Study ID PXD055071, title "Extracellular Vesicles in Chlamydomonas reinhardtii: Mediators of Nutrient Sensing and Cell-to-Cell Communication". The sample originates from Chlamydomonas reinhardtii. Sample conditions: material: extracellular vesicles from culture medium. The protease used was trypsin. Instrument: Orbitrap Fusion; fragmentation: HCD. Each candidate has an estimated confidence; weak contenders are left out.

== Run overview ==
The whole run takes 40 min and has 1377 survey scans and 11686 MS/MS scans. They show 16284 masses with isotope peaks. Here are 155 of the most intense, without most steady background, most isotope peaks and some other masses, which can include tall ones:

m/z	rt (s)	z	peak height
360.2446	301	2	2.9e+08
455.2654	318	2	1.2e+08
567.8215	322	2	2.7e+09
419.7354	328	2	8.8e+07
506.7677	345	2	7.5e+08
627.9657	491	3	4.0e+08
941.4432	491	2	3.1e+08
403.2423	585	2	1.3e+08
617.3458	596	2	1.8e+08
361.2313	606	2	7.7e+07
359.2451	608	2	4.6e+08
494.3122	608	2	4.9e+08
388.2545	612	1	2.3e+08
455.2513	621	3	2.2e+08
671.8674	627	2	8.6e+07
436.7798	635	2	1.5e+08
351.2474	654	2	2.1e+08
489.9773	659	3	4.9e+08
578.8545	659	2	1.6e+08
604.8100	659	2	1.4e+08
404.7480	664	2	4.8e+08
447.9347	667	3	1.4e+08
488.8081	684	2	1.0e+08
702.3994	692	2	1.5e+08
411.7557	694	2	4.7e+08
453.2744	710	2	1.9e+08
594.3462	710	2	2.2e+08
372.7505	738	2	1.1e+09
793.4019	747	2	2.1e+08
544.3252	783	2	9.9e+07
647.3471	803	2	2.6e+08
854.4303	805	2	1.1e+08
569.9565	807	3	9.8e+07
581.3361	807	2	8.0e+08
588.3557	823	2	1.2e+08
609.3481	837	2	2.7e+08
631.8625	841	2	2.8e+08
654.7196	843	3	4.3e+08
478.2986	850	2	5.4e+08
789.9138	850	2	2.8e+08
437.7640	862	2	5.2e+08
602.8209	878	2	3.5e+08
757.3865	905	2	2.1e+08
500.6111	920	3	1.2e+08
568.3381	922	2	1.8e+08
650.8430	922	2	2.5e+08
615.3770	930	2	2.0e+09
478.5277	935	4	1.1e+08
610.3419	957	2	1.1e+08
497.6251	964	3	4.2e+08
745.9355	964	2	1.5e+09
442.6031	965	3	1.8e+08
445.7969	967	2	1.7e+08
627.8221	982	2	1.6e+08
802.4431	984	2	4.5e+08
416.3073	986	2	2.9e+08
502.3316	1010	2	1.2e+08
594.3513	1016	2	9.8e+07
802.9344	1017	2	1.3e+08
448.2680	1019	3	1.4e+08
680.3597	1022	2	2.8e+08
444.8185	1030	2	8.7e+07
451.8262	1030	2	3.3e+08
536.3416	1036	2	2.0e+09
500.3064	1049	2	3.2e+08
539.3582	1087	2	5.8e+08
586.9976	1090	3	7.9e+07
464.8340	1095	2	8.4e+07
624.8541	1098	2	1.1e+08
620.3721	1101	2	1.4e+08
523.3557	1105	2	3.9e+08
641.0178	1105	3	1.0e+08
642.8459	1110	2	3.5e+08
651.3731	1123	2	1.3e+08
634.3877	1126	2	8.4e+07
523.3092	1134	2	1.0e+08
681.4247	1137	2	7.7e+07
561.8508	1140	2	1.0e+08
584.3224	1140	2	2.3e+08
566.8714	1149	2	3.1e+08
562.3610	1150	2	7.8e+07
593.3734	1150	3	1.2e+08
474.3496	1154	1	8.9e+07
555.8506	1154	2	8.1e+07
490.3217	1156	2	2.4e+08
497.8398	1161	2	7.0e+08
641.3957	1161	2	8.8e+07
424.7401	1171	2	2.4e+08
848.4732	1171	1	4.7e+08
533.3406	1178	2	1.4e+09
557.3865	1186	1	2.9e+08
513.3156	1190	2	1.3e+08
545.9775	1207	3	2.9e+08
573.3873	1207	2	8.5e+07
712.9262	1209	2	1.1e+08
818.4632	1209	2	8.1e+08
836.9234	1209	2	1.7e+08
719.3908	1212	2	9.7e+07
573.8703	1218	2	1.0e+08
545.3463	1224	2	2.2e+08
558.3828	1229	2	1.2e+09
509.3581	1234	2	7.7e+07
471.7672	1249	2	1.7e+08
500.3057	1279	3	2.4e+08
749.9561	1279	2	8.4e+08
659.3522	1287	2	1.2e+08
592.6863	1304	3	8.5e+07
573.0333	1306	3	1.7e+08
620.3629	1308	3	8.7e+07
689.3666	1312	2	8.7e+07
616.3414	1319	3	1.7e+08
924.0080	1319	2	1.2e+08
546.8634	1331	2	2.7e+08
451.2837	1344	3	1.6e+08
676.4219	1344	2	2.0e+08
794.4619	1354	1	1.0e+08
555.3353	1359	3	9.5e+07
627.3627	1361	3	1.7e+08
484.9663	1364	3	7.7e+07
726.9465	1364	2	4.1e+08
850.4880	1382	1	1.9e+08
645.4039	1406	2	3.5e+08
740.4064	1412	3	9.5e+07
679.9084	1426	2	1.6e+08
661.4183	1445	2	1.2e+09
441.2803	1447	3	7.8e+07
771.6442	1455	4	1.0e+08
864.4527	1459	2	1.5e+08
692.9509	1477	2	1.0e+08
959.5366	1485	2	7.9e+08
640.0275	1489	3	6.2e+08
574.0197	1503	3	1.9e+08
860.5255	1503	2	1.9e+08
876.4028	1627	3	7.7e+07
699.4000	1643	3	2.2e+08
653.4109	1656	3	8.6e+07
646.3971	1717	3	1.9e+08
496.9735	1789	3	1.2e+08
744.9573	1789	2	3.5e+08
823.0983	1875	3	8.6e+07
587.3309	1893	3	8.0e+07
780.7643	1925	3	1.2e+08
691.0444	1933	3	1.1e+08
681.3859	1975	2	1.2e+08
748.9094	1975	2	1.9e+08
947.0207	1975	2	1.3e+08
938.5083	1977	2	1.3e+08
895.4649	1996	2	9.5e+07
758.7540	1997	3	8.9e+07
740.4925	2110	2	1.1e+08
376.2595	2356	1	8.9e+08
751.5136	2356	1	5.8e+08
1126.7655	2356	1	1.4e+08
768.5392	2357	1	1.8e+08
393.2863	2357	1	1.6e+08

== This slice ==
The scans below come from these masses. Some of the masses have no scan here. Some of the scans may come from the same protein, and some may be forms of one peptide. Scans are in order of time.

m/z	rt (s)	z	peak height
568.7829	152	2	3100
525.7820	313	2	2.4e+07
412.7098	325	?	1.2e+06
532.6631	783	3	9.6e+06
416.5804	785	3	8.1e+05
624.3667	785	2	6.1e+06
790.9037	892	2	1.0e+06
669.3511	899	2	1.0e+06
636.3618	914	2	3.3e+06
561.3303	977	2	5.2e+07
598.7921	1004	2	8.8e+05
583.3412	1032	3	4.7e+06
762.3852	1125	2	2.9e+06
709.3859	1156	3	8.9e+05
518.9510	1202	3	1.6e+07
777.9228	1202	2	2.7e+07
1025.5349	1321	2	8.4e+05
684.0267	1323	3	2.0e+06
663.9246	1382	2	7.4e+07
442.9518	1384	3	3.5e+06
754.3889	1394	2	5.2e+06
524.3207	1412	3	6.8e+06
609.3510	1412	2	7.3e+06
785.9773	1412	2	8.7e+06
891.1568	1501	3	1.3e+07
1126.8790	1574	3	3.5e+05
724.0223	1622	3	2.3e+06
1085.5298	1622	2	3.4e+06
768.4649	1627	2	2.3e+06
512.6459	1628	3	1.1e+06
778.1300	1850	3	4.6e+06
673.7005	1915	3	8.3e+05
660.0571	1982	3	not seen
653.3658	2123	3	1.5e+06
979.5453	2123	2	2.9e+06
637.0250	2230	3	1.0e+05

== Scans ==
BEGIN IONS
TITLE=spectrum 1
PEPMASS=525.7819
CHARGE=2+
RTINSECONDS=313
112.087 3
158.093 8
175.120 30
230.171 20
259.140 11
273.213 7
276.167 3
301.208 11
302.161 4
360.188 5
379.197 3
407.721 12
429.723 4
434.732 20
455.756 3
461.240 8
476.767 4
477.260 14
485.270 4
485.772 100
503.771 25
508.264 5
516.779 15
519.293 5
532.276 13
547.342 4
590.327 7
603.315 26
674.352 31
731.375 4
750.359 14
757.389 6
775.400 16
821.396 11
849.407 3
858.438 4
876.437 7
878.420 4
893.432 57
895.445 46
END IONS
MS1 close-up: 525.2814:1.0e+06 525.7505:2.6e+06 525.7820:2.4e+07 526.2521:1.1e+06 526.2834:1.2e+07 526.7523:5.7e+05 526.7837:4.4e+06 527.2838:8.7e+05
Interpretation: (tmt)-AC(cam)AAATTR
Confidence in the match: confident
Protein: Uncharacterized protein (CHLRE_16g680250v5, A0A2K3CV38)
Fragment matches:
| m/z | ion |
|---|---|
| 175.120 | y1+ |
| 276.167 | y2+ |
| 519.293 | y5+ |
| 590.327 | y6+ |
| 750.359 | y7+ |
| 301.208 | b1+ |
| 461.240 | b2+ |
| 532.276 | b3+ |
| 603.315 | b4+ |
| 674.352 | b5+ |
| 775.400 | b6+ |
| 158.093 | y1-NH3+ |
| 259.140 | y2-NH3+ |
| 360.188 | y3-NH3+ |
| 757.389 | b6-H2O+ |
| 858.438 | b7-H2O+ |
| 273.213 | a1+ |
| 516.779 | p-H2O++ |
| 112.087 | imm. R-NH3 |
| 230.171 | cleaved tag |

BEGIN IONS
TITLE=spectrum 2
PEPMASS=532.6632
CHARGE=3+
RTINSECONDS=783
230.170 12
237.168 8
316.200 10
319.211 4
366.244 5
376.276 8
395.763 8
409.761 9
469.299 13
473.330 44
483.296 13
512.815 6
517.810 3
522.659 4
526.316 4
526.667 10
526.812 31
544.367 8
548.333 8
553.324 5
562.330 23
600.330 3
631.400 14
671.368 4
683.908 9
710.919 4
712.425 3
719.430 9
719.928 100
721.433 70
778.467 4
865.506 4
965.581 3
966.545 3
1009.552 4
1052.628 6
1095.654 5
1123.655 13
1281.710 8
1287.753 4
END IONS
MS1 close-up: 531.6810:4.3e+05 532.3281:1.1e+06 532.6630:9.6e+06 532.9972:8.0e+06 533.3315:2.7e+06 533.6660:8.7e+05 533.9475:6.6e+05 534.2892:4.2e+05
Interpretation: (tmt)-K(tmt)GSSFSAPK(tmt)
Confidence in the match: confident
Protein: 38 kDa ribosome-associated protein (Rap38, Q6Y682)
Fragment matches:
| m/z | ion |
|---|---|
| 376.276 | y1+ |
| 473.330 | y2+ |
| 237.168 | y2++ |
| 544.367 | y3+ |
| 631.400 | y4+ |
| 316.200 | y4++ |
| 778.467 | y5+ |
| 865.506 | y6+ |
| 1009.552 | y8+ |
| 366.244 | b3++ |
| 409.761 | b4++ |
| 965.581 | b5+ |
| 483.296 | b5++ |
| 526.812 | b6++ |
| 1123.655 | b7+ |
| 562.330 | b7++ |
| 517.810 | b6-H2O++ |
| 553.324 | b7-H2O++ |
| 1095.654 | a7+ |
| 230.170 | cleaved tag |

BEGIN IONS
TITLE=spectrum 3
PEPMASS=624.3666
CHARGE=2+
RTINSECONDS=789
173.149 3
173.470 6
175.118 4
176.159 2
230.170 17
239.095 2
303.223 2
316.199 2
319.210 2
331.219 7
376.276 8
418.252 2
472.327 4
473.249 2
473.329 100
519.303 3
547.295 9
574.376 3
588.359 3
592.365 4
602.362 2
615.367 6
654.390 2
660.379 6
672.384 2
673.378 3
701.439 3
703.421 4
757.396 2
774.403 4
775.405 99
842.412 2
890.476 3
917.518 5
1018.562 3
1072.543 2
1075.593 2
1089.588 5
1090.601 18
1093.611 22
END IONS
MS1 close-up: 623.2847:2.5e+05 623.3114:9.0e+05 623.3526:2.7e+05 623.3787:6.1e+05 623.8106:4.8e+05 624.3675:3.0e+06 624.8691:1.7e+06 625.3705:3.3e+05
Interpretation: (tmt)-TSELDPK(tmt)
Confidence in the match: probable
Protein: Ribosomal protein (CHLRE_02g088900v5, A8I8Z4)
Fragment matches:
| m/z | ion |
|---|---|
| 376.276 | y1+ |
| 473.329 | y2+ |
| 588.359 | y3+ |
| 701.439 | y4+ |
| 917.518 | y6+ |
| 331.219 | b1+ |
| 418.252 | b2+ |
| 547.295 | b3+ |
| 660.379 | b4+ |
| 775.405 | b5+ |
| 757.396 | b5-H2O+ |
| 303.223 | a1+ |
| 519.303 | a3+ |
| 615.367 | p-H2O++ |
| 230.170 | cleaved tag |

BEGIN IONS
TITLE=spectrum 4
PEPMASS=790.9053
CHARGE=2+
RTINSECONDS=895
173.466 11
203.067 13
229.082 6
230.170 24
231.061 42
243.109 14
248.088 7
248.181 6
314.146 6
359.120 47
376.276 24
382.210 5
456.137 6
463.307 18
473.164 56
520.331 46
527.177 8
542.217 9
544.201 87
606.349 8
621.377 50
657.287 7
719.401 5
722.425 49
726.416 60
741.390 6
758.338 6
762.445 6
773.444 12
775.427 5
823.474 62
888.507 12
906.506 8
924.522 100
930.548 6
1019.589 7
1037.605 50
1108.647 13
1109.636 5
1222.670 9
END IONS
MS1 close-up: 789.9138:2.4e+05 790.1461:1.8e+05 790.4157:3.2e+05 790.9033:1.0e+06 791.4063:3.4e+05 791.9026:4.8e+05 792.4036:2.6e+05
Interpretation: not identified

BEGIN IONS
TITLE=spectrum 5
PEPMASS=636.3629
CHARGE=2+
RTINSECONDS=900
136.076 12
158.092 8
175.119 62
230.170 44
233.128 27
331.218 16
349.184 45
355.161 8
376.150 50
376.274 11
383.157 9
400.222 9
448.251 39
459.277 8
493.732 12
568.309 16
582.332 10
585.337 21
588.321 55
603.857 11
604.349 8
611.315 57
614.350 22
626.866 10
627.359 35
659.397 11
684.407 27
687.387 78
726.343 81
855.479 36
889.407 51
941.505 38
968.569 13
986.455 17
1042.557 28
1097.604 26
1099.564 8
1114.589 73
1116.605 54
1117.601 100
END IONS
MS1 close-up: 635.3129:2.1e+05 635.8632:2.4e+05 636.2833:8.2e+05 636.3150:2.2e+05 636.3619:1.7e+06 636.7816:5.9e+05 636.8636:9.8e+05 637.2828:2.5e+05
Interpretation: (tmt)-TGAEVPALER
Confidence in the match: confident
Protein: Thioredoxin domain-containing protein (CHLRE_02g093750v5, A0A2K3E1G0)
Fragment matches:
| m/z | ion |
|---|---|
| 175.119 | y1+ |
| 585.337 | y5+ |
| 684.407 | y6+ |
| 941.505 | y9+ |
| 331.218 | b1+ |
| 459.277 | b3+ |
| 588.321 | b4+ |
| 687.387 | b5+ |
| 855.479 | b7+ |
| 968.569 | b8+ |
| 1097.604 | b9+ |
| 158.092 | y1-NH3+ |
| 400.222 | y3-NH3+ |
| 568.309 | y5-NH3+ |
| 659.397 | a5+ |
| 627.359 | p-H2O++ |
| 230.170 | cleaved tag |

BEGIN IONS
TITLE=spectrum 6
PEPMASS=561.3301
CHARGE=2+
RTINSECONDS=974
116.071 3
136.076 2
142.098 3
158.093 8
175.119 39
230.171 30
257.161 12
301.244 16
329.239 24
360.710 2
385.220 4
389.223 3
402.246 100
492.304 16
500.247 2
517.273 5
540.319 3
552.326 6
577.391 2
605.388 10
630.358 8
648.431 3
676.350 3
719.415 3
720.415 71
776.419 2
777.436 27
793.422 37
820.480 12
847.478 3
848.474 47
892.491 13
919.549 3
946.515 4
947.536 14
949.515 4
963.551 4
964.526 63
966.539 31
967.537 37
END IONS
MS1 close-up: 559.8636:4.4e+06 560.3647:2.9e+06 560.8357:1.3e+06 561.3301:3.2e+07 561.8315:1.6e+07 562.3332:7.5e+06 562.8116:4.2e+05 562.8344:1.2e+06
Interpretation: (tmt)-VYIDGAVR
Confidence in the match: confident
Protein: 40S ribosomal protein S3 (CHLRE_02g102250v5, A0A2K3E2C7)
Fragment matches:
| m/z | ion |
|---|---|
| 175.119 | y1+ |
| 402.246 | y4+ |
| 517.273 | y5+ |
| 630.358 | y6+ |
| 793.422 | y7+ |
| 329.239 | b1+ |
| 492.304 | b2+ |
| 605.388 | b3+ |
| 720.415 | b4+ |
| 777.436 | b5+ |
| 848.474 | b6+ |
| 947.536 | b7+ |
| 158.093 | y1-NH3+ |
| 257.161 | y2-NH3+ |
| 385.220 | y4-NH3+ |
| 500.247 | y5-NH3+ |
| 301.244 | a1+ |
| 577.391 | a3+ |
| 820.480 | a6+ |
| 919.549 | a7+ |
| 552.326 | p-H2O++ |
| 136.076 | imm. Y |
| 230.171 | cleaved tag |

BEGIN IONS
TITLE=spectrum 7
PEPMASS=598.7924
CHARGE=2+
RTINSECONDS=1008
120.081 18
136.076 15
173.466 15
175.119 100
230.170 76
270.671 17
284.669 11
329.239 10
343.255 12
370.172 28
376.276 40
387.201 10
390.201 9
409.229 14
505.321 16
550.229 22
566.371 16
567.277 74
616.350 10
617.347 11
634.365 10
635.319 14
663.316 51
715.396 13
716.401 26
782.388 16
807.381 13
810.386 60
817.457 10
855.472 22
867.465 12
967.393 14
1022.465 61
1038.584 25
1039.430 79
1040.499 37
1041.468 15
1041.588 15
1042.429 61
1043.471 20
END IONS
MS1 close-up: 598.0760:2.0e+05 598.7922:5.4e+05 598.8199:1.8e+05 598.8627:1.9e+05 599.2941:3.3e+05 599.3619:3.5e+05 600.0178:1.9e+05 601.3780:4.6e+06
Interpretation: (tmt)-C(cam)C(cam)LFPDR
Confidence in the match: probable
Protein: ABC transporter domain-containing protein (CHLRE_05g241350v5, A0A2K3DT81)
Fragment matches:
| m/z | ion |
|---|---|
| 175.119 | y1+ |
| 387.201 | y3+ |
| 807.381 | y6+ |
| 390.201 | b1+ |
| 550.229 | b2+ |
| 663.316 | b3+ |
| 810.386 | b4+ |
| 1022.465 | b6+ |
| 370.172 | y3-NH3+ |
| 635.319 | a3+ |
| 782.388 | a4+ |
| 120.081 | imm. F |
| 230.170 | cleaved tag |

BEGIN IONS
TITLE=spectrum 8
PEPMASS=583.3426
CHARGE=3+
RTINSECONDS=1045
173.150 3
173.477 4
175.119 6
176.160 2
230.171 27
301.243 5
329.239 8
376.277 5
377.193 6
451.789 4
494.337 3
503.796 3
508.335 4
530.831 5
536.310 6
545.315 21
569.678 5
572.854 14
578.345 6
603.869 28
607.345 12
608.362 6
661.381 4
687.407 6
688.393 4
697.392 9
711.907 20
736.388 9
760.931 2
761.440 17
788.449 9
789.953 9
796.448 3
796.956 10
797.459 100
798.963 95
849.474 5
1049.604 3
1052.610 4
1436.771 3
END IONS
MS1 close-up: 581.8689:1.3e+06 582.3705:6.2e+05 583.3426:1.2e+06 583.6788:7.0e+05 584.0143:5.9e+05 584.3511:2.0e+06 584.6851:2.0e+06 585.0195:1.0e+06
Interpretation: unknown

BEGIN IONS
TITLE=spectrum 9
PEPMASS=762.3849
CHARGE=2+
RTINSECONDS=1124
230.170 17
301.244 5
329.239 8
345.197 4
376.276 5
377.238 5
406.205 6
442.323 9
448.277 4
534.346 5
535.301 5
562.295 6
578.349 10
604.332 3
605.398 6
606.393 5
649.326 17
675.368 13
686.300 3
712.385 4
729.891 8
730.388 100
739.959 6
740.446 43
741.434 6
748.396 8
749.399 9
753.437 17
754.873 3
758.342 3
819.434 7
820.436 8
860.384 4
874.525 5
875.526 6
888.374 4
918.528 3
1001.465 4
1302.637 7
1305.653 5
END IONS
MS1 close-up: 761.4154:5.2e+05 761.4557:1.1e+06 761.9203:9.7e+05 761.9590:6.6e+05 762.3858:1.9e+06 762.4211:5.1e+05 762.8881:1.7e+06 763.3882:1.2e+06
Interpretation: (tmt)-DGYC(cam)YLM(ox)K(tmt)
Confidence in the match: probable
Protein: Apple domain-containing protein (CHLRE_09g397623v5, A0A2K3DEP4)
Fragment matches:
| m/z | ion |
|---|---|
| 376.276 | y1+ |
| 345.197 | b1+ |
| 888.374 | b5+ |
| 1001.465 | b6+ |
| 860.384 | a5+ |
| 730.388 | p-CH4SO++ |
| 230.170 | cleaved tag |

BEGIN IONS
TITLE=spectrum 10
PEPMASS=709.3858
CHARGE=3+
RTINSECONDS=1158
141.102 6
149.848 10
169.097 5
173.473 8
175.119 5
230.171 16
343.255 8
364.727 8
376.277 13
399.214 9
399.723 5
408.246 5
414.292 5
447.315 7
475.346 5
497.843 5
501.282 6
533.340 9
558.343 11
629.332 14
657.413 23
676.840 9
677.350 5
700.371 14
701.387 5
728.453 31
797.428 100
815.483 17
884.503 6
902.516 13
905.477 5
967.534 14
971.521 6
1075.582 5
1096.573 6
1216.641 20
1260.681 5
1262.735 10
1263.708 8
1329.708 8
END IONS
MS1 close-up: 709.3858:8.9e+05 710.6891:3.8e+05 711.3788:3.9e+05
Interpretation: (tmt)-LSQVASSQEGLPAAGPASAR
Confidence in the match: confident
Protein: Iar1 InvA related Kinesin (iar1, Q7X931)
Fragment matches:
| m/z | ion |
|---|---|
| 175.119 | y1+ |
| 501.282 | y5+ |
| 629.332 | y7+ |
| 700.371 | y8+ |
| 797.428 | y9+ |
| 399.214 | y9++ |
| 967.534 | y11+ |
| 1096.573 | y12+ |
| 343.255 | b1+ |
| 558.343 | b3+ |
| 657.413 | b4+ |
| 728.453 | b5+ |
| 815.483 | b6+ |
| 902.516 | b7+ |
| 1216.641 | b10+ |
| 1329.708 | b11+ |
| 884.503 | b7-H2O+ |
| 141.102 | PA-CO internal |
| 169.097 | PA internal |
| 230.171 | cleaved tag |

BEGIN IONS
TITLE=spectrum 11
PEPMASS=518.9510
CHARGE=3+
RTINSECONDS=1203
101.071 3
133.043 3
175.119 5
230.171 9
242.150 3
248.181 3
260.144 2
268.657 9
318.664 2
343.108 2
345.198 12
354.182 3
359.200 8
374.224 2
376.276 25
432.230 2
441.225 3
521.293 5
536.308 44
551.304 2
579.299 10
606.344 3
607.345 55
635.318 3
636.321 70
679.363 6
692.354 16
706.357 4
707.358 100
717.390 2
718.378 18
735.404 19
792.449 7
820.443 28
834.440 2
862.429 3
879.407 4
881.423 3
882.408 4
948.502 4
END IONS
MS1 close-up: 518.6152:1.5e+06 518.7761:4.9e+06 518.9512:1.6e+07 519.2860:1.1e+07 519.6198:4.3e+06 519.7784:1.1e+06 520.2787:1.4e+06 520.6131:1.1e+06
Interpretation: (tmt)-SGFDALQAC(cam)K(tmt)
Confidence in the match: confident
Protein: Apple domain-containing protein (CHLRE_09g397623v5, A0A2K3DEP4)
Fragment matches:
| m/z | ion |
|---|---|
| 376.276 | y1+ |
| 536.308 | y2+ |
| 268.657 | y2++ |
| 607.345 | y3+ |
| 735.404 | y4+ |
| 374.224 | b2+ |
| 521.293 | b3+ |
| 636.321 | b4+ |
| 707.358 | b5+ |
| 820.443 | b6+ |
| 948.502 | b7+ |
| 260.144 | y2-NH3++ |
| 717.390 | y4-H2O+ |
| 718.378 | y4-NH3+ |
| 679.363 | a5+ |
| 792.449 | a6+ |
| 242.150 | LQ internal |
| 101.071 | imm. Q |
| 133.043 | imm. C(cam) |
| 230.171 | cleaved tag |

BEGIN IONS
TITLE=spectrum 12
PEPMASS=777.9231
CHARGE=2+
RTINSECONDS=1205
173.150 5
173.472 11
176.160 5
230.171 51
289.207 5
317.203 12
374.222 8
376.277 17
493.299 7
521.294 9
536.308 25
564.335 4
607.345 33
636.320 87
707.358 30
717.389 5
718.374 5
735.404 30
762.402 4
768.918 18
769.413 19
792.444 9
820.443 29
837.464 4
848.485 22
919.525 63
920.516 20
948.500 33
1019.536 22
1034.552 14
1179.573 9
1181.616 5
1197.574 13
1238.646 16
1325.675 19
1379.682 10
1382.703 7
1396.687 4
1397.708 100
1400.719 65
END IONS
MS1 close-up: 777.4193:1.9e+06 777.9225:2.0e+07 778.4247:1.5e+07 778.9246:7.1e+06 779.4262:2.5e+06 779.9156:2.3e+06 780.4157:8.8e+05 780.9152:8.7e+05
The same neutral mass as scan 11, at another charge and at about the same time. Shared peaks include scan 11's b4+, b5+, b6+, b7+, y1+, y2+, y3+ and y4+.
Interpretation: (tmt)-SGFDALQAC(cam)K(tmt)
Confidence in the match: confident
Protein: Apple domain-containing protein (CHLRE_09g397623v5, A0A2K3DEP4)
Fragment matches:
| m/z | ion |
|---|---|
| 376.277 | y1+ |
| 536.308 | y2+ |
| 607.345 | y3+ |
| 735.404 | y4+ |
| 848.485 | y5+ |
| 919.525 | y6+ |
| 1034.552 | y7+ |
| 1181.616 | y8+ |
| 1238.646 | y9+ |
| 317.203 | b1+ |
| 374.222 | b2+ |
| 521.294 | b3+ |
| 636.320 | b4+ |
| 707.358 | b5+ |
| 820.443 | b6+ |
| 948.500 | b7+ |
| 1019.536 | b8+ |
| 1179.573 | b9+ |
| 717.389 | y4-H2O+ |
| 718.374 | y4-NH3+ |
| 289.207 | a1+ |
| 493.299 | a3+ |
| 792.444 | a6+ |
| 768.918 | p-H2O++ |
| 769.413 | p-NH3++ |
| 230.171 | cleaved tag |

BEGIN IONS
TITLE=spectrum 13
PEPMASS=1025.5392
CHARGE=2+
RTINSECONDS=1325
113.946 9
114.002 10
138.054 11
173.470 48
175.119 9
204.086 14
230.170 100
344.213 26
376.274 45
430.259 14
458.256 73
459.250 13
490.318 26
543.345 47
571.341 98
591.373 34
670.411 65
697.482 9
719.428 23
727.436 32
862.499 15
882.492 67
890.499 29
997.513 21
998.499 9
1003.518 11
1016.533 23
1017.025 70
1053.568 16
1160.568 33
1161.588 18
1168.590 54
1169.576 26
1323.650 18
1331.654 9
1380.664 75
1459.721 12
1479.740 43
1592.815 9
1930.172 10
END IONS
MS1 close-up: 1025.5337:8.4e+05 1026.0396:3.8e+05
Interpretation: (tmt)-NNIVGYYDYQTNK(tmt)
Confidence in the match: confident
Protein: Uncharacterized protein (CHLRE_11g467540v5, A8JF41)
Fragment matches:
| m/z | ion |
|---|---|
| 376.274 | y1+ |
| 490.318 | y2+ |
| 591.373 | y3+ |
| 719.428 | y4+ |
| 882.492 | y5+ |
| 997.513 | y6+ |
| 1160.568 | y7+ |
| 1323.650 | y8+ |
| 1380.664 | y9+ |
| 1479.740 | y10+ |
| 1592.815 | y11+ |
| 344.213 | b1+ |
| 458.256 | b2+ |
| 571.341 | b3+ |
| 670.411 | b4+ |
| 727.436 | b5+ |
| 890.499 | b6+ |
| 1053.568 | b7+ |
| 1168.590 | b8+ |
| 1331.654 | b9+ |
| 1459.721 | b10+ |
| 430.259 | a2+ |
| 543.345 | a3+ |
| 862.499 | a6+ |
| 1016.533 | p-H2O++ |
| 1017.025 | p-NH3++ |
| 230.170 | cleaved tag |

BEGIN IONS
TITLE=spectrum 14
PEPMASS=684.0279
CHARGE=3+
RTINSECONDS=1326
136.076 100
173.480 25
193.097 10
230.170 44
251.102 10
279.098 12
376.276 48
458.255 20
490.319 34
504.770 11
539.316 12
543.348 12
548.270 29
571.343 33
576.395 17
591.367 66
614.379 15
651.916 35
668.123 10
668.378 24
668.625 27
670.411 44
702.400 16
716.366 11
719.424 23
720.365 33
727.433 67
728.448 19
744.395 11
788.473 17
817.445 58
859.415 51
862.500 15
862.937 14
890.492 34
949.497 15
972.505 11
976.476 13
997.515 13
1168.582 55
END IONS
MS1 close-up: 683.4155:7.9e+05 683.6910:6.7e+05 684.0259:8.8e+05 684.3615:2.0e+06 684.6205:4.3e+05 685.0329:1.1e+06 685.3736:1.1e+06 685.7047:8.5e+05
The same neutral mass as scan 13, at another charge and at about the same time. Shared peaks include scan 13's b5+, b6+, b8+, y1+, y2+, y3+, y4+ and y6+.
Interpretation: (tmt)-NNIVGYYDYQTNK(tmt)
Confidence in the match: confident
Protein: Uncharacterized protein (CHLRE_11g467540v5, A8JF41)
Fragment matches:
| m/z | ion |
|---|---|
| 376.276 | y1+ |
| 490.319 | y2+ |
| 591.367 | y3+ |
| 719.424 | y4+ |
| 997.515 | y6+ |
| 458.255 | b2+ |
| 571.343 | b3+ |
| 670.411 | b4+ |
| 727.433 | b5+ |
| 890.492 | b6+ |
| 1168.582 | b8+ |
| 702.400 | y4-NH3+ |
| 543.348 | a3+ |
| 862.500 | a6+ |
| 251.102 | YD-CO internal |
| 279.098 | YD internal |
| 136.076 | imm. Y |
| 230.170 | cleaved tag |

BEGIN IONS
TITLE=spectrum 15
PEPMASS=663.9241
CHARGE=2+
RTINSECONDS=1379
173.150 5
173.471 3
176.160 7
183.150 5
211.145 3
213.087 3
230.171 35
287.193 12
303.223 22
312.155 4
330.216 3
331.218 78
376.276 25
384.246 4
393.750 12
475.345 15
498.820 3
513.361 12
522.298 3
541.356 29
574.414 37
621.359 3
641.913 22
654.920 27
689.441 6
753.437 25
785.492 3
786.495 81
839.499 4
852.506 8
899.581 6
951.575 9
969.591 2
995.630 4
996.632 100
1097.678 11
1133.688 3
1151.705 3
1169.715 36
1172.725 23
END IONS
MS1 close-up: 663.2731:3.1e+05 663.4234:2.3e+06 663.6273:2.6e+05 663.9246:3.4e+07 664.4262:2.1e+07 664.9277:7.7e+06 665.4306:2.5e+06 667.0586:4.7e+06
Interpretation: (tmt)-TPLPDVVK(tmt)
Confidence in the match: confident
Protein: 40S ribosomal protein S3 (CHLRE_02g102250v5, A0A2K3E2C7)
Fragment matches:
| m/z | ion |
|---|---|
| 376.276 | y1+ |
| 475.345 | y2+ |
| 574.414 | y3+ |
| 689.441 | y4+ |
| 786.495 | y5+ |
| 393.750 | y5++ |
| 899.581 | y6+ |
| 996.632 | y7+ |
| 498.820 | y7++ |
| 331.218 | b1+ |
| 541.356 | b3+ |
| 753.437 | b5+ |
| 852.506 | b6+ |
| 951.575 | b7+ |
| 303.223 | a1+ |
| 513.361 | a3+ |
| 654.920 | p-H2O++ |
| 183.150 | PL-CO internal |
| 211.145 | PL internal |
| 213.087 | PD internal |
| 312.155 | PDV internal |
| 522.298 | PLPDV internal |
| 621.359 | PLPDVV internal |
| 230.171 | cleaved tag |

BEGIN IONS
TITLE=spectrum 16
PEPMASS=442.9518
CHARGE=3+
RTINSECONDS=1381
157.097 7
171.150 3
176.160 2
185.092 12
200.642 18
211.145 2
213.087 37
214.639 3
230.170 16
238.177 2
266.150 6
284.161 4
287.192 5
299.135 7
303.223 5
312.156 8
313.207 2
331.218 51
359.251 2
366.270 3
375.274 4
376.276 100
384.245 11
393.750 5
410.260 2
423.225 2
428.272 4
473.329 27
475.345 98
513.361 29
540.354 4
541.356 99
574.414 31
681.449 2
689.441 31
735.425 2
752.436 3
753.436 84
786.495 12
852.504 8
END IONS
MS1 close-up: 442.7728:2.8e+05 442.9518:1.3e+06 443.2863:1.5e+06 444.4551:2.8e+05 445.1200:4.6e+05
The same neutral mass as scan 15, in a different charge state and at about the same time. Shared peaks include scan 15's b5+, b6+, y1+, y2+, y3+, y4+, y5+ and y5++.
Interpretation: (tmt)-TPLPDVVK(tmt)
Confidence in the match: confident
Protein: 40S ribosomal protein S3 (CHLRE_02g102250v5, A0A2K3E2C7)
Fragment matches:
| m/z | ion |
|---|---|
| 376.276 | y1+ |
| 475.345 | y2+ |
| 238.177 | y2++ |
| 574.414 | y3+ |
| 689.441 | y4+ |
| 786.495 | y5+ |
| 393.750 | y5++ |
| 331.218 | b1+ |
| 428.272 | b2+ |
| 541.356 | b3+ |
| 753.436 | b5+ |
| 852.504 | b6+ |
| 359.251 | y1-NH3+ |
| 410.260 | b2-H2O+ |
| 735.425 | b5-H2O+ |
| 303.223 | a1+ |
| 513.361 | a3+ |
| 185.092 | PD-CO internal |
| 211.145 | PL internal |
| 213.087 | PD internal |
| 312.156 | PDV internal |
| 423.225 | PLPD internal |
| 230.170 | cleaved tag |

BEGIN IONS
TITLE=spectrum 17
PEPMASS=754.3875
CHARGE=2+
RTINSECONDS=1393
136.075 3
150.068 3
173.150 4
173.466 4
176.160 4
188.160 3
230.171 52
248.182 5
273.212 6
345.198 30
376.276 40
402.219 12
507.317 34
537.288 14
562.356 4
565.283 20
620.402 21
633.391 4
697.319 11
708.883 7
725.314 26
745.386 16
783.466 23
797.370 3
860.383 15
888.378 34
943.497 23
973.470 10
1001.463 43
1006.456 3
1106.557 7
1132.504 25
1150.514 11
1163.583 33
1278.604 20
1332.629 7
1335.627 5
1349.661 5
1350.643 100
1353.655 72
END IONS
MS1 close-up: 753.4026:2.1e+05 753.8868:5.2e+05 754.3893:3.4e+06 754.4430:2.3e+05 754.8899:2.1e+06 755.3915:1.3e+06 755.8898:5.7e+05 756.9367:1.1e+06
Against scan 9, the neutral mass is about 15.99 Da lighter. Recurring here: scan 9's b1+, b5+, b6+ and y1+.
Interpretation: (tmt)-DGYC(cam)YLMK(tmt)
Confidence in the match: confident
Protein: Apple domain-containing protein (CHLRE_09g397623v5, A0A2K3DEP4)
Fragment matches:
| m/z | ion |
|---|---|
| 376.276 | y1+ |
| 507.317 | y2+ |
| 620.402 | y3+ |
| 783.466 | y4+ |
| 943.497 | y5+ |
| 1106.557 | y6+ |
| 1163.583 | y7+ |
| 345.198 | b1+ |
| 402.219 | b2+ |
| 565.283 | b3+ |
| 725.314 | b4+ |
| 888.378 | b5+ |
| 1001.463 | b6+ |
| 1132.504 | b7+ |
| 537.288 | a3+ |
| 697.319 | a4+ |
| 860.383 | a5+ |
| 973.470 | a6+ |
| 745.386 | p-H2O++ |
| 136.075 | imm. Y |
| 230.171 | cleaved tag |

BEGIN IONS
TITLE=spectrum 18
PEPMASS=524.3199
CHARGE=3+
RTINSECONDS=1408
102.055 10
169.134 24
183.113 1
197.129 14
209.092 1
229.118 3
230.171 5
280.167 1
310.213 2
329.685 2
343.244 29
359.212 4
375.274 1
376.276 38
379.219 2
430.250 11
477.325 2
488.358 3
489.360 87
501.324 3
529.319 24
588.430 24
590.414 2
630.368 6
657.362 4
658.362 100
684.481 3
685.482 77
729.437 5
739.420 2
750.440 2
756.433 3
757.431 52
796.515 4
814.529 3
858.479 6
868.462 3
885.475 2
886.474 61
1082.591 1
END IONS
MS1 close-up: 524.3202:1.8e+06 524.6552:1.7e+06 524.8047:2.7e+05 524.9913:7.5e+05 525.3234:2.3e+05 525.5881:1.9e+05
Interpretation: (tmt)-EAVEVEPVLK(tmt)
Confidence in the match: confident
Protein: 38 kDa ribosome-associated protein (Rap38, Q6Y682)
Fragment matches:
| m/z | ion |
|---|---|
| 376.276 | y1+ |
| 489.360 | y2+ |
| 588.430 | y3+ |
| 685.482 | y4+ |
| 343.244 | y4++ |
| 814.529 | y5+ |
| 359.212 | b1+ |
| 430.250 | b2+ |
| 529.319 | b3+ |
| 658.362 | b4+ |
| 757.431 | b5+ |
| 886.474 | b6+ |
| 1082.591 | b8+ |
| 796.515 | y5-H2O+ |
| 739.420 | b5-H2O+ |
| 868.462 | b6-H2O+ |
| 501.324 | a3+ |
| 630.368 | a4+ |
| 729.437 | a5+ |
| 858.479 | a6+ |
| 169.134 | PV-CO internal |
| 197.129 | PV internal |
| 229.118 | VE internal |
| 310.213 | PVL internal |
| 102.055 | imm. E |
| 230.171 | cleaved tag |

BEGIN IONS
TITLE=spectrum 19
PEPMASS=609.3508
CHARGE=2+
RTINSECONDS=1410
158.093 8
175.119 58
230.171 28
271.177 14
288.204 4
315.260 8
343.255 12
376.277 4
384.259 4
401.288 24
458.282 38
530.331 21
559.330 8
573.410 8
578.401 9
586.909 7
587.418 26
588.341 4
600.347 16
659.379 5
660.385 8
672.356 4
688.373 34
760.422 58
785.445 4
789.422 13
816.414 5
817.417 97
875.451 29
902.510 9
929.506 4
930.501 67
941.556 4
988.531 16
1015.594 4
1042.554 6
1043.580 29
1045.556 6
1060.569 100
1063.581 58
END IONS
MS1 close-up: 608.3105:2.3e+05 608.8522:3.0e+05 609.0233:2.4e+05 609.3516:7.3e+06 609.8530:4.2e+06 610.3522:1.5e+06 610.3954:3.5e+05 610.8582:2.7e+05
Interpretation: (tmt)-LDTEELLR
Confidence in the match: confident
Protein: 38 kDa ribosome-associated protein (Rap38, Q6Y682)
Fragment matches:
| m/z | ion |
|---|---|
| 175.119 | y1+ |
| 288.204 | y2+ |
| 401.288 | y3+ |
| 530.331 | y4+ |
| 659.379 | y5+ |
| 760.422 | y6+ |
| 875.451 | y7+ |
| 343.255 | b1+ |
| 458.282 | b2+ |
| 559.330 | b3+ |
| 688.373 | b4+ |
| 817.417 | b5+ |
| 930.501 | b6+ |
| 1043.580 | b7+ |
| 158.093 | y1-NH3+ |
| 271.177 | y2-NH3+ |
| 384.259 | y3-NH3+ |
| 315.260 | a1+ |
| 789.422 | a5+ |
| 902.510 | a6+ |
| 1015.594 | a7+ |
| 600.347 | p-H2O++ |
| 230.171 | cleaved tag |

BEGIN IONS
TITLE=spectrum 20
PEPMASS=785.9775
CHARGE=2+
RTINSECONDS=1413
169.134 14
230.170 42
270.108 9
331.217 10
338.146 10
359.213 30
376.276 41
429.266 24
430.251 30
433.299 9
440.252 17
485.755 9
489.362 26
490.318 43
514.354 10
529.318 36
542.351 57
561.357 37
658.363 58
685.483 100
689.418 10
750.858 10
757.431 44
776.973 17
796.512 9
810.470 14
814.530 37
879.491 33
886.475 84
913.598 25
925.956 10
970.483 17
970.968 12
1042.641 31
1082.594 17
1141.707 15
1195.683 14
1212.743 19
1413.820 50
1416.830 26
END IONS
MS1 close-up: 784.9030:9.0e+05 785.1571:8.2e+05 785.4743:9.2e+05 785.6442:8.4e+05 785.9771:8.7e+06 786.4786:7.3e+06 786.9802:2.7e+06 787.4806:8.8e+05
Same neutral mass as scan 18, in a different charge state and at about the same time. Recurring here: that scan's b4+, b5+, b6+, b8+, y1+, y2+, y4+ and y5+.
Interpretation: (tmt)-EAVEVEPVLK(tmt)
Confidence in the match: confident
Protein: 38 kDa ribosome-associated protein (Rap38, Q6Y682)
Fragment matches:
| m/z | ion |
|---|---|
| 376.276 | y1+ |
| 489.362 | y2+ |
| 685.483 | y4+ |
| 814.530 | y5+ |
| 913.598 | y6+ |
| 1042.641 | y7+ |
| 1141.707 | y8+ |
| 1212.743 | y9+ |
| 359.213 | b1+ |
| 430.251 | b2+ |
| 529.318 | b3+ |
| 658.363 | b4+ |
| 757.431 | b5+ |
| 886.475 | b6+ |
| 1082.594 | b8+ |
| 1195.683 | b9+ |
| 796.512 | y5-H2O+ |
| 331.217 | a1+ |
| 776.973 | p-H2O++ |
| 230.170 | cleaved tag |

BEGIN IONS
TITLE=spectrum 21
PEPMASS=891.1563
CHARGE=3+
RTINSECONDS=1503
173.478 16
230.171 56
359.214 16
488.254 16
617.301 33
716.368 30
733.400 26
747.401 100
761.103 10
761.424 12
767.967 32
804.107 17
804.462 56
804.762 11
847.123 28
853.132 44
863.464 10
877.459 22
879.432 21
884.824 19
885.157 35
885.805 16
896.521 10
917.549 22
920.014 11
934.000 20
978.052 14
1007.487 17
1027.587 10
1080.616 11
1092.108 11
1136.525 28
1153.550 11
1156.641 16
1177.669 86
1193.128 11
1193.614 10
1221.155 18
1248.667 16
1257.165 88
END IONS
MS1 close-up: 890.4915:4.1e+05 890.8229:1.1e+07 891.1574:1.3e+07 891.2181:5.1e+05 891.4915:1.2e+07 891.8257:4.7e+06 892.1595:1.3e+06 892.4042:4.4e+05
Interpretation: (tmt)-EEEVYQEK(tmt)PYIGK(tmt)EEL with an M+1 precursor
Confidence in the match: confident
Protein: 40S ribosomal protein S3 (CHLRE_02g102250v5, A0A2K3E2C7)
Fragment matches:
| m/z | ion |
|---|---|
| 804.462 | y5+ |
| 917.549 | y6+ |
| 1080.616 | y7+ |
| 1177.669 | y8+ |
| 767.967 | y9++ |
| 896.521 | y11++ |
| 978.052 | y12++ |
| 1027.587 | y13++ |
| 1092.108 | y14++ |
| 359.214 | b1+ |
| 488.254 | b2+ |
| 617.301 | b3+ |
| 716.368 | b4+ |
| 879.432 | b5+ |
| 1007.487 | b6+ |
| 1136.525 | b7+ |
| 747.401 | b8++ |
| 877.459 | b10++ |
| 934.000 | b11++ |
| 884.824 | p-H2O+++ |
| 885.157 | p-NH3+++ |
| 230.171 | cleaved tag |

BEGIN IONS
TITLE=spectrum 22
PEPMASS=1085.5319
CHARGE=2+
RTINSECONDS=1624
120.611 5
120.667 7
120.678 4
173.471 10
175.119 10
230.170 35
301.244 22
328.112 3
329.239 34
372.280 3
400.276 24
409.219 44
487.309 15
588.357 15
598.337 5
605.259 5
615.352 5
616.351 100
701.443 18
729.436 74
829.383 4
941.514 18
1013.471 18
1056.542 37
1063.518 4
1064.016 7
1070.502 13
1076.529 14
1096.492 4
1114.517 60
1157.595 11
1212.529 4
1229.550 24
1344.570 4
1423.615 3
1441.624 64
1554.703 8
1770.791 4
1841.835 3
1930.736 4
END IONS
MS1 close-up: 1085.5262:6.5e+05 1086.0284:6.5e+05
Interpretation: (tmt)-VASEIPDDTPSSFADFSR
Confidence in the match: confident
Protein: 38 kDa ribosome-associated protein (Rap38, Q6Y682)
Fragment matches:
| m/z | ion |
|---|---|
| 175.119 | y1+ |
| 409.219 | y3+ |
| 829.383 | y7+ |
| 1013.471 | y9+ |
| 1114.517 | y10+ |
| 1229.550 | y11+ |
| 1344.570 | y12+ |
| 1441.624 | y13+ |
| 1554.703 | y14+ |
| 1770.791 | y16+ |
| 1841.835 | y17+ |
| 329.239 | b1+ |
| 400.276 | b2+ |
| 487.309 | b3+ |
| 616.351 | b4+ |
| 729.436 | b5+ |
| 941.514 | b7+ |
| 1056.542 | b8+ |
| 1157.595 | b9+ |
| 1423.615 | y13-H2O+ |
| 598.337 | b4-H2O+ |
| 301.244 | a1+ |
| 372.280 | a2+ |
| 588.357 | a4+ |
| 701.443 | a5+ |
| 1076.529 | p-H2O++ |
| 328.112 | PDD internal |
| 605.259 | PSSFAD internal |
| 230.170 | cleaved tag |

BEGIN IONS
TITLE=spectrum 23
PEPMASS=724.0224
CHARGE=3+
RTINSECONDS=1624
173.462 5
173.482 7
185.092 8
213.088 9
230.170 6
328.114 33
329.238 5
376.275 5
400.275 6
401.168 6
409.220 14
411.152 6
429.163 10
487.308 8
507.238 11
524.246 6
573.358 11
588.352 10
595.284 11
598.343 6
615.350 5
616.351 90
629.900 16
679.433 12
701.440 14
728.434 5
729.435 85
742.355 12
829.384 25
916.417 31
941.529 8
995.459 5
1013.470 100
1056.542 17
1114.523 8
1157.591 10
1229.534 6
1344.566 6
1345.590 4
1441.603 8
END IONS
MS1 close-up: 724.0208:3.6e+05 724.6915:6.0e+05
Same neutral mass as scan 22, at another charge and at about the same time. Shared peaks include scan 22's b8+, b9+, y3+, y7+, y9+, y10+, y11+ and y12+.
Interpretation: (tmt)-VASEIPDDTPSSFADFSR
Confidence in the match: confident
Protein: 38 kDa ribosome-associated protein (Rap38, Q6Y682)
Fragment matches:
| m/z | ion |
|---|---|
| 409.220 | y3+ |
| 524.246 | y4+ |
| 595.284 | y5+ |
| 742.355 | y6+ |
| 829.384 | y7+ |
| 916.417 | y8+ |
| 1013.470 | y9+ |
| 507.238 | y9++ |
| 1114.523 | y10+ |
| 1229.534 | y11+ |
| 1344.566 | y12+ |
| 329.238 | b1+ |
| 400.275 | b2+ |
| 487.308 | b3+ |
| 616.351 | b4+ |
| 729.435 | b5+ |
| 1056.542 | b8+ |
| 1157.591 | b9+ |
| 995.459 | y9-H2O+ |
| 598.343 | b4-H2O+ |
| 588.352 | a4+ |
| 701.440 | a5+ |
| 185.092 | PS internal |
| 213.088 | PD internal |
| 328.114 | PDD internal |
| 401.168 | DTPS internal |
| 429.163 | PDDT internal |
| 230.170 | cleaved tag |

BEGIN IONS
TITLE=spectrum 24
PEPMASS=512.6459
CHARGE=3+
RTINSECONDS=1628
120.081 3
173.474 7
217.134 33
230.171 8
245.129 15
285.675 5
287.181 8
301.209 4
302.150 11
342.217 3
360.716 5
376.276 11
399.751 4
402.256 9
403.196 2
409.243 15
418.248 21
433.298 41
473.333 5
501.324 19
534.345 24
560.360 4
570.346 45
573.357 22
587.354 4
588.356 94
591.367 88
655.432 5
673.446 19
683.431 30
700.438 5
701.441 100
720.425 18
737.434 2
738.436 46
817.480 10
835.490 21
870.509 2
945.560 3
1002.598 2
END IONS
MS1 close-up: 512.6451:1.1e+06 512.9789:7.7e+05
Interpretation: (tmt)-ATVSLPFGTGK(tmt)
Confidence in the match: confident
Protein: Ribosomal protein (CHLRE_02g088900v5, A8I8Z4)
Fragment matches:
| m/z | ion |
|---|---|
| 376.276 | y1+ |
| 433.298 | y2+ |
| 534.345 | y3+ |
| 591.367 | y4+ |
| 738.436 | y5+ |
| 835.490 | y6+ |
| 418.248 | y6++ |
| 301.209 | b1+ |
| 402.256 | b2+ |
| 501.324 | b3+ |
| 588.356 | b4+ |
| 701.441 | b5+ |
| 945.560 | b7+ |
| 573.357 | y4-H2O+ |
| 287.181 | y4-H2O++ |
| 720.425 | y5-H2O+ |
| 360.716 | y5-H2O++ |
| 817.480 | y6-H2O+ |
| 409.243 | y6-H2O++ |
| 570.346 | b4-H2O+ |
| 683.431 | b5-H2O+ |
| 473.333 | a3+ |
| 560.360 | a4+ |
| 673.446 | a5+ |
| 217.134 | PF-CO internal |
| 245.129 | PF internal |
| 302.150 | PFG internal |
| 403.196 | PFGT internal |
| 120.081 | imm. F |
| 230.171 | cleaved tag |

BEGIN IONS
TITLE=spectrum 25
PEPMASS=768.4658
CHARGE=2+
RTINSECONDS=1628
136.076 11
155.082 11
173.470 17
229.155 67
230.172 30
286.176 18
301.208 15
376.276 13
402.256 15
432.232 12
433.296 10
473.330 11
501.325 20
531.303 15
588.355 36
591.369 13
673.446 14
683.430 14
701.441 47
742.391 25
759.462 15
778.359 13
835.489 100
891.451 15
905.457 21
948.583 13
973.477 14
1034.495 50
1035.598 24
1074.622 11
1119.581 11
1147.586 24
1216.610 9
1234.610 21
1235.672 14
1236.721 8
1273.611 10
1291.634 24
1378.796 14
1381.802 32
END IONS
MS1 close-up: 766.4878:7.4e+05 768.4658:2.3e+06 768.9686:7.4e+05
The same neutral mass as scan 24, in a different charge state and at about the same time. Shared peaks include scan 24's b2+, b3+, b4+, b5+, y1+, y2+, y4+ and y6+.
Interpretation: (tmt)-ATVSLPFGTGK(tmt)
Confidence in the match: confident
Protein: Ribosomal protein (CHLRE_02g088900v5, A8I8Z4)
Fragment matches:
| m/z | ion |
|---|---|
| 376.276 | y1+ |
| 433.296 | y2+ |
| 591.369 | y4+ |
| 835.489 | y6+ |
| 1035.598 | y8+ |
| 301.208 | b1+ |
| 402.256 | b2+ |
| 501.325 | b3+ |
| 588.355 | b4+ |
| 701.441 | b5+ |
| 683.430 | b5-H2O+ |
| 473.330 | a3+ |
| 673.446 | a5+ |
| 759.462 | p-H2O++ |
| 230.172 | cleaved tag |

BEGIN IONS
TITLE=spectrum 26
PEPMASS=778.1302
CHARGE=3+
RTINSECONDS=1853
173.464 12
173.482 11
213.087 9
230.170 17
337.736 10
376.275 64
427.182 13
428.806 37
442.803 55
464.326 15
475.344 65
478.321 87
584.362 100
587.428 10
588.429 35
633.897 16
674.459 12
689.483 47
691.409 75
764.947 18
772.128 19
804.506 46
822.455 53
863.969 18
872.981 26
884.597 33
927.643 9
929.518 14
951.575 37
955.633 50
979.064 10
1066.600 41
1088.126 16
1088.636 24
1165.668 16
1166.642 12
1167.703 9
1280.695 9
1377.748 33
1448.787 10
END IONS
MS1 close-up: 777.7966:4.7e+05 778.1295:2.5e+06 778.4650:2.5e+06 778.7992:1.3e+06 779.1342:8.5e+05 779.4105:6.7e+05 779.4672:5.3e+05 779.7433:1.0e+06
Interpretation: (tmt)-K(tmt)SPIAPDVDFDTLVK(tmt)
Confidence in the match: confident
Protein: Uncharacterized protein (CHLRE_06g269950v5, A8HW56)
Fragment matches:
| m/z | ion |
|---|---|
| 376.275 | y1+ |
| 475.344 | y2+ |
| 588.429 | y3+ |
| 689.483 | y4+ |
| 804.506 | y5+ |
| 951.575 | y6+ |
| 1066.600 | y7+ |
| 1165.668 | y8+ |
| 1280.695 | y9+ |
| 1377.748 | y10+ |
| 1448.787 | y11+ |
| 587.428 | b1+ |
| 674.459 | b2+ |
| 337.736 | b2++ |
| 884.597 | b4+ |
| 442.803 | b4++ |
| 955.633 | b5+ |
| 478.321 | b5++ |
| 584.362 | b7++ |
| 633.897 | b8++ |
| 691.409 | b9++ |
| 764.947 | b10++ |
| 822.455 | b11++ |
| 872.981 | b12++ |
| 929.518 | b13++ |
| 979.064 | b14++ |
| 863.969 | b12-H2O++ |
| 927.643 | a5+ |
| 772.128 | p-H2O+++ |
| 213.087 | PD internal |
| 427.182 | PDVD internal |
| 230.170 | cleaved tag |

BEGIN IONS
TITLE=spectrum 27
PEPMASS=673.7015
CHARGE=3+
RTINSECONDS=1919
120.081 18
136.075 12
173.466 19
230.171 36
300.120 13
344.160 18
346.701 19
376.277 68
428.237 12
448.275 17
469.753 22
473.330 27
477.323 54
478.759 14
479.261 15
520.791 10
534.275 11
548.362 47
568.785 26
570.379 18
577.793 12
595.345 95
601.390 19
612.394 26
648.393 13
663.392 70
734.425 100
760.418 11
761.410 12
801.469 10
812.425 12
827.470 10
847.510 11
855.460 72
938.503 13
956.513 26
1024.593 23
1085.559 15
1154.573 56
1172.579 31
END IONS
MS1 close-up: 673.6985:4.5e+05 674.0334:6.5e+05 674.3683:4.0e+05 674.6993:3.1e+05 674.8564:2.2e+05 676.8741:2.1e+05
Interpretation: (tmt)-AFFPYTESIADATK(tmt)
Confidence in the match: confident
Protein: Uncharacterized protein (CHLRE_09g386986v5, A8J112)
Fragment matches:
| m/z | ion |
|---|---|
| 376.277 | y1+ |
| 477.323 | y2+ |
| 548.362 | y3+ |
| 663.392 | y4+ |
| 734.425 | y5+ |
| 847.510 | y6+ |
| 448.275 | b2+ |
| 595.345 | b3+ |
| 855.460 | b5+ |
| 956.513 | b6+ |
| 1085.559 | b7+ |
| 1172.579 | b8+ |
| 938.503 | b6-H2O+ |
| 1154.573 | b8-H2O+ |
| 827.470 | a5+ |
| 120.081 | imm. F |
| 136.075 | imm. Y |
| 230.171 | cleaved tag |

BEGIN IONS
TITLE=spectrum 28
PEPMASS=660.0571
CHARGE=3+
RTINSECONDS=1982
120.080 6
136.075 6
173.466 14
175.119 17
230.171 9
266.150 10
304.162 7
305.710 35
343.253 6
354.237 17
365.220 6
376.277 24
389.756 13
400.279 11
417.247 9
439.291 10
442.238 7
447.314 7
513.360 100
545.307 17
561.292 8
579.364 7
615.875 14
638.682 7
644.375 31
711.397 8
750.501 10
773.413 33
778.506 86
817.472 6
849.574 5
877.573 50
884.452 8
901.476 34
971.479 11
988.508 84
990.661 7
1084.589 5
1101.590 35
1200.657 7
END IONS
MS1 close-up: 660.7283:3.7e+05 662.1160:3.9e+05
Interpretation: (tmt)-GLLPPAVLSQEVQLER
Confidence in the match: confident
Protein: Uncharacterized protein (CHLRE_06g251400v5, A8HYN3)
Fragment matches:
| m/z | ion |
|---|---|
| 175.119 | y1+ |
| 304.162 | y2+ |
| 417.247 | y3+ |
| 545.307 | y4+ |
| 644.375 | y5+ |
| 773.413 | y6+ |
| 901.476 | y7+ |
| 988.508 | y8+ |
| 1101.590 | y9+ |
| 1200.657 | y10+ |
| 400.279 | b2+ |
| 513.360 | b3+ |
| 778.506 | b6+ |
| 877.573 | b7+ |
| 990.661 | b8+ |
| 884.452 | y7-NH3+ |
| 442.238 | y7-H2O++ |
| 971.479 | y8-NH3+ |
| 849.574 | a7+ |
| 266.150 | PPA internal |
| 365.220 | PPAV internal |
| 230.171 | cleaved tag |

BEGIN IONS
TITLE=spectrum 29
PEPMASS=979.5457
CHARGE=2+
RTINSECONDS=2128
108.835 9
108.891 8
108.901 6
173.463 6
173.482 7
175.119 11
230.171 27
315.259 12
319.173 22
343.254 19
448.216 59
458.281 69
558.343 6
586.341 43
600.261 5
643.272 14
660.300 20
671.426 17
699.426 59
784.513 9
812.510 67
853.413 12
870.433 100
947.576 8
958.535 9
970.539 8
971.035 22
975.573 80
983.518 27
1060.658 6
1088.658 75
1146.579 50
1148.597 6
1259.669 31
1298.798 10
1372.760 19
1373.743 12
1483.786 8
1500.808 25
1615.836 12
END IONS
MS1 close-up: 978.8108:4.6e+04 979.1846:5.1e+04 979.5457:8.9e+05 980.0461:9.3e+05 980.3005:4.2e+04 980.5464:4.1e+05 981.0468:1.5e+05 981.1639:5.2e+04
Interpretation: (tmt)-LDQLIYIPLPDEGSR
Confidence in the match: confident
Protein: Uncharacterized protein (CHLRE_06g269950v5, A8HW56)
Fragment matches:
| m/z | ion |
|---|---|
| 175.119 | y1+ |
| 319.173 | y3+ |
| 448.216 | y4+ |
| 660.300 | y6+ |
| 870.433 | y8+ |
| 983.518 | y9+ |
| 1146.579 | y10+ |
| 1259.669 | y11+ |
| 1372.760 | y12+ |
| 1500.808 | y13+ |
| 1615.836 | y14+ |
| 343.254 | b1+ |
| 458.281 | b2+ |
| 586.341 | b3+ |
| 699.426 | b4+ |
| 812.510 | b5+ |
| 975.573 | b6+ |
| 1088.658 | b7+ |
| 1298.798 | b9+ |
| 643.272 | y6-NH3+ |
| 853.413 | y8-NH3+ |
| 1483.786 | y13-NH3+ |
| 315.259 | a1+ |
| 558.343 | a3+ |
| 671.426 | a4+ |
| 784.513 | a5+ |
| 947.576 | a6+ |
| 1060.658 | a7+ |
| 970.539 | p-H2O++ |
| 971.035 | p-NH3++ |
| 230.171 | cleaved tag |

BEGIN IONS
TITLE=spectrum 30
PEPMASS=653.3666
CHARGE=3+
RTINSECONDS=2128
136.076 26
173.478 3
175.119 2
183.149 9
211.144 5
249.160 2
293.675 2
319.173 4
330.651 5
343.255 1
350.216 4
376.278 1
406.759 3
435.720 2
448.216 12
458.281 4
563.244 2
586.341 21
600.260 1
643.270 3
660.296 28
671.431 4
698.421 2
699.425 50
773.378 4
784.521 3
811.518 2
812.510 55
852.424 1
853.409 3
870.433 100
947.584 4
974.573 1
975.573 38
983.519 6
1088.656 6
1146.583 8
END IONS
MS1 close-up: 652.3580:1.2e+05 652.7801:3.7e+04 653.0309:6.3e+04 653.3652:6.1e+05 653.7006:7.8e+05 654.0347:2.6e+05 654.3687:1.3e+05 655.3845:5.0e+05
The same neutral mass as scan 29, in a different charge state and at about the same time. The peaks in common include that scan's b7+, y1+, y3+, y4+, y6+, y8+, y9+ and y10+.
Interpretation: (tmt)-LDQLIYIPLPDEGSR
Confidence in the match: confident
Protein: Uncharacterized protein (CHLRE_06g269950v5, A8HW56)
Fragment matches:
| m/z | ion |
|---|---|
| 175.119 | y1+ |
| 319.173 | y3+ |
| 448.216 | y4+ |
| 563.244 | y5+ |
| 660.296 | y6+ |
| 330.651 | y6++ |
| 773.378 | y7+ |
| 870.433 | y8+ |
| 435.720 | y8++ |
| 983.519 | y9+ |
| 1146.583 | y10+ |
| 343.255 | b1+ |
| 458.281 | b2+ |
| 586.341 | b3+ |
| 699.425 | b4+ |
| 812.510 | b5+ |
| 975.573 | b6+ |
| 1088.656 | b7+ |
| 643.270 | y6-NH3+ |
| 852.424 | y8-H2O+ |
| 853.409 | y8-NH3+ |
| 671.431 | a4+ |
| 947.584 | a6+ |
| 183.149 | IP-CO internal |
| 211.144 | IP internal |
| 136.076 | imm. Y |

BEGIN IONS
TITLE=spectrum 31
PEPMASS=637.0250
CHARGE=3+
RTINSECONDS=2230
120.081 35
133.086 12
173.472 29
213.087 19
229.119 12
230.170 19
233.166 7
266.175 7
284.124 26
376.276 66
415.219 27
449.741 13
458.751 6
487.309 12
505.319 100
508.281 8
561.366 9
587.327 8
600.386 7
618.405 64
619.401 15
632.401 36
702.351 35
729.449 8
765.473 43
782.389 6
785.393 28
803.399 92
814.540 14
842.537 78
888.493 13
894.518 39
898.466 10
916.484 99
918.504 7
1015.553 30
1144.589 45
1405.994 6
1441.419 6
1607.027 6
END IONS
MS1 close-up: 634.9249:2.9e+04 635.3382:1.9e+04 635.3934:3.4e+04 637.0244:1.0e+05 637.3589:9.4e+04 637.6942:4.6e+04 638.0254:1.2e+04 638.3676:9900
Interpretation: (tmt)-EVEDTLVEFLEK(tmt)
Confidence in the match: confident
Protein: Uncharacterized protein (CHLRE_03g145507v5, A8J311)
Fragment matches:
| m/z | ion |
|---|---|
| 376.276 | y1+ |
| 505.319 | y2+ |
| 618.405 | y3+ |
| 765.473 | y4+ |
| 894.518 | y5+ |
| 587.327 | b3+ |
| 702.351 | b4+ |
| 803.399 | b5+ |
| 916.484 | b6+ |
| 1015.553 | b7+ |
| 1144.589 | b8+ |
| 487.309 | y2-H2O+ |
| 600.386 | y3-H2O+ |
| 785.393 | b5-H2O+ |
| 898.466 | b6-H2O+ |
| 888.493 | a6+ |
| 229.119 | VE internal |
| 120.081 | imm. F |
| 230.170 | cleaved tag |

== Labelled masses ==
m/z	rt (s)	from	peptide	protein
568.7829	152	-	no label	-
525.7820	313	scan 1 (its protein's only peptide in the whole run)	(tmt)-AC(cam)AAATTR	Uncharacterized protein (A0A2K3CV38) (rests on one peptide)
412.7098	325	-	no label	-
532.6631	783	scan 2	(tmt)-K(tmt)GSSFSAPK(tmt)	Rap38
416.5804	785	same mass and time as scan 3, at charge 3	(tmt)-TSELDPK(tmt)	Ribosomal protein (A8I8Z4)
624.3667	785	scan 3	(tmt)-TSELDPK(tmt)	Ribosomal protein (A8I8Z4)
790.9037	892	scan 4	no label	-
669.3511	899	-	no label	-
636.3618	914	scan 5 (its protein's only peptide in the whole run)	(tmt)-TGAEVPALER	Thioredoxin domain-containing protein (A0A2K3E1G0) (rests on one peptide)
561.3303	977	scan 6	(tmt)-VYIDGAVR	40S ribosomal protein S3 (A0A2K3E2C7)
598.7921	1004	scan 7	(tmt)-C(cam)C(cam)LFPDR	ABC transporter domain-containing protein (A0A2K3DT81)
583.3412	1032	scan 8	no label	-
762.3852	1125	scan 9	(tmt)-DGYC(cam)YLM(ox)K(tmt)	Apple domain-containing protein (A0A2K3DEP4)
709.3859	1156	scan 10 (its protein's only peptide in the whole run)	(tmt)-LSQVASSQEGLPAAGPASAR	iar1 (rests on one peptide)
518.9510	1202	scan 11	(tmt)-SGFDALQAC(cam)K(tmt)	Apple domain-containing protein (A0A2K3DEP4)
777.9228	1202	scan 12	(tmt)-SGFDALQAC(cam)K(tmt)	Apple domain-containing protein (A0A2K3DEP4)
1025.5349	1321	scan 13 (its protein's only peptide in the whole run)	(tmt)-NNIVGYYDYQTNK(tmt)	Uncharacterized protein (A8JF41) (rests on one peptide)
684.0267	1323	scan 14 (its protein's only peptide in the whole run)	(tmt)-NNIVGYYDYQTNK(tmt)	Uncharacterized protein (A8JF41) (rests on one peptide)
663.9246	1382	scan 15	(tmt)-TPLPDVVK(tmt)	40S ribosomal protein S3 (A0A2K3E2C7)
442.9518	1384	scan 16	(tmt)-TPLPDVVK(tmt)	40S ribosomal protein S3 (A0A2K3E2C7)
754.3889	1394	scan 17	(tmt)-DGYC(cam)YLMK(tmt)	Apple domain-containing protein (A0A2K3DEP4)
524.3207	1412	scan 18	(tmt)-EAVEVEPVLK(tmt)	Rap38
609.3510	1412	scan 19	(tmt)-LDTEELLR	Rap38
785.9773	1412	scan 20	(tmt)-EAVEVEPVLK(tmt)	Rap38
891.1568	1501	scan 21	(tmt)-EEEVYQEK(tmt)PYIGK(tmt)EEL with an M+1 precursor	40S ribosomal protein S3 (A0A2K3E2C7)
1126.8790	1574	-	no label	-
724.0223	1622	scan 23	(tmt)-VASEIPDDTPSSFADFSR	Rap38
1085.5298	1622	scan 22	(tmt)-VASEIPDDTPSSFADFSR	Rap38
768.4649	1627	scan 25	(tmt)-ATVSLPFGTGK(tmt)	Ribosomal protein (A8I8Z4)
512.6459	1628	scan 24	(tmt)-ATVSLPFGTGK(tmt)	Ribosomal protein (A8I8Z4)
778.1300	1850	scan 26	(tmt)-K(tmt)SPIAPDVDFDTLVK(tmt)	Uncharacterized protein (A8HW56)
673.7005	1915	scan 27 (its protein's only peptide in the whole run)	(tmt)-AFFPYTESIADATK(tmt)	Uncharacterized protein (A8J112) (rests on one peptide)
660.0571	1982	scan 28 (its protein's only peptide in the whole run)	(tmt)-GLLPPAVLSQEVQLER	Uncharacterized protein (A8HYN3) (rests on one peptide)
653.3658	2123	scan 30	(tmt)-LDQLIYIPLPDEGSR	Uncharacterized protein (A8HW56)
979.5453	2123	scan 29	(tmt)-LDQLIYIPLPDEGSR	Uncharacterized protein (A8HW56)
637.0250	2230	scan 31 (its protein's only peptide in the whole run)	(tmt)-EVEDTLVEFLEK(tmt)	Uncharacterized protein (A8J311) (rests on one peptide)

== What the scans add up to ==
- Scans 2, 18, 19, 20, 22 and 23: 4 peptides of 38 kDa ribosome-associated protein (Rap38, Q6Y682). These scans cover residues 95-112, 146-155, 197-204 and 381-389 of its 401 residues.
- Scans 3, 24 and 25: 2 peptides of Ribosomal protein (CHLRE_02g088900v5, A8I8Z4). These scans cover residues 78-84 and 121-131 of its 297 residues.
- Scans 6, 15, 16 and 21: 3 peptides of 40S ribosomal protein S3 (CHLRE_02g102250v5, A0A2K3E2C7). These scans cover residues 123-130, 159-166 and 172-187 of its 187 residues.
- Scans 9, 11, 12 and 17: 2 peptides of Apple domain-containing protein (CHLRE_09g397623v5, A0A2K3DEP4). These scans cover residues 193-200 and 207-216 of its 220 residues.
- Scans 26, 29 and 30: 2 peptides of Uncharacterized protein (CHLRE_06g269950v5, A8HW56). These scans cover residues 646-660 and 670-684 of its 817 residues.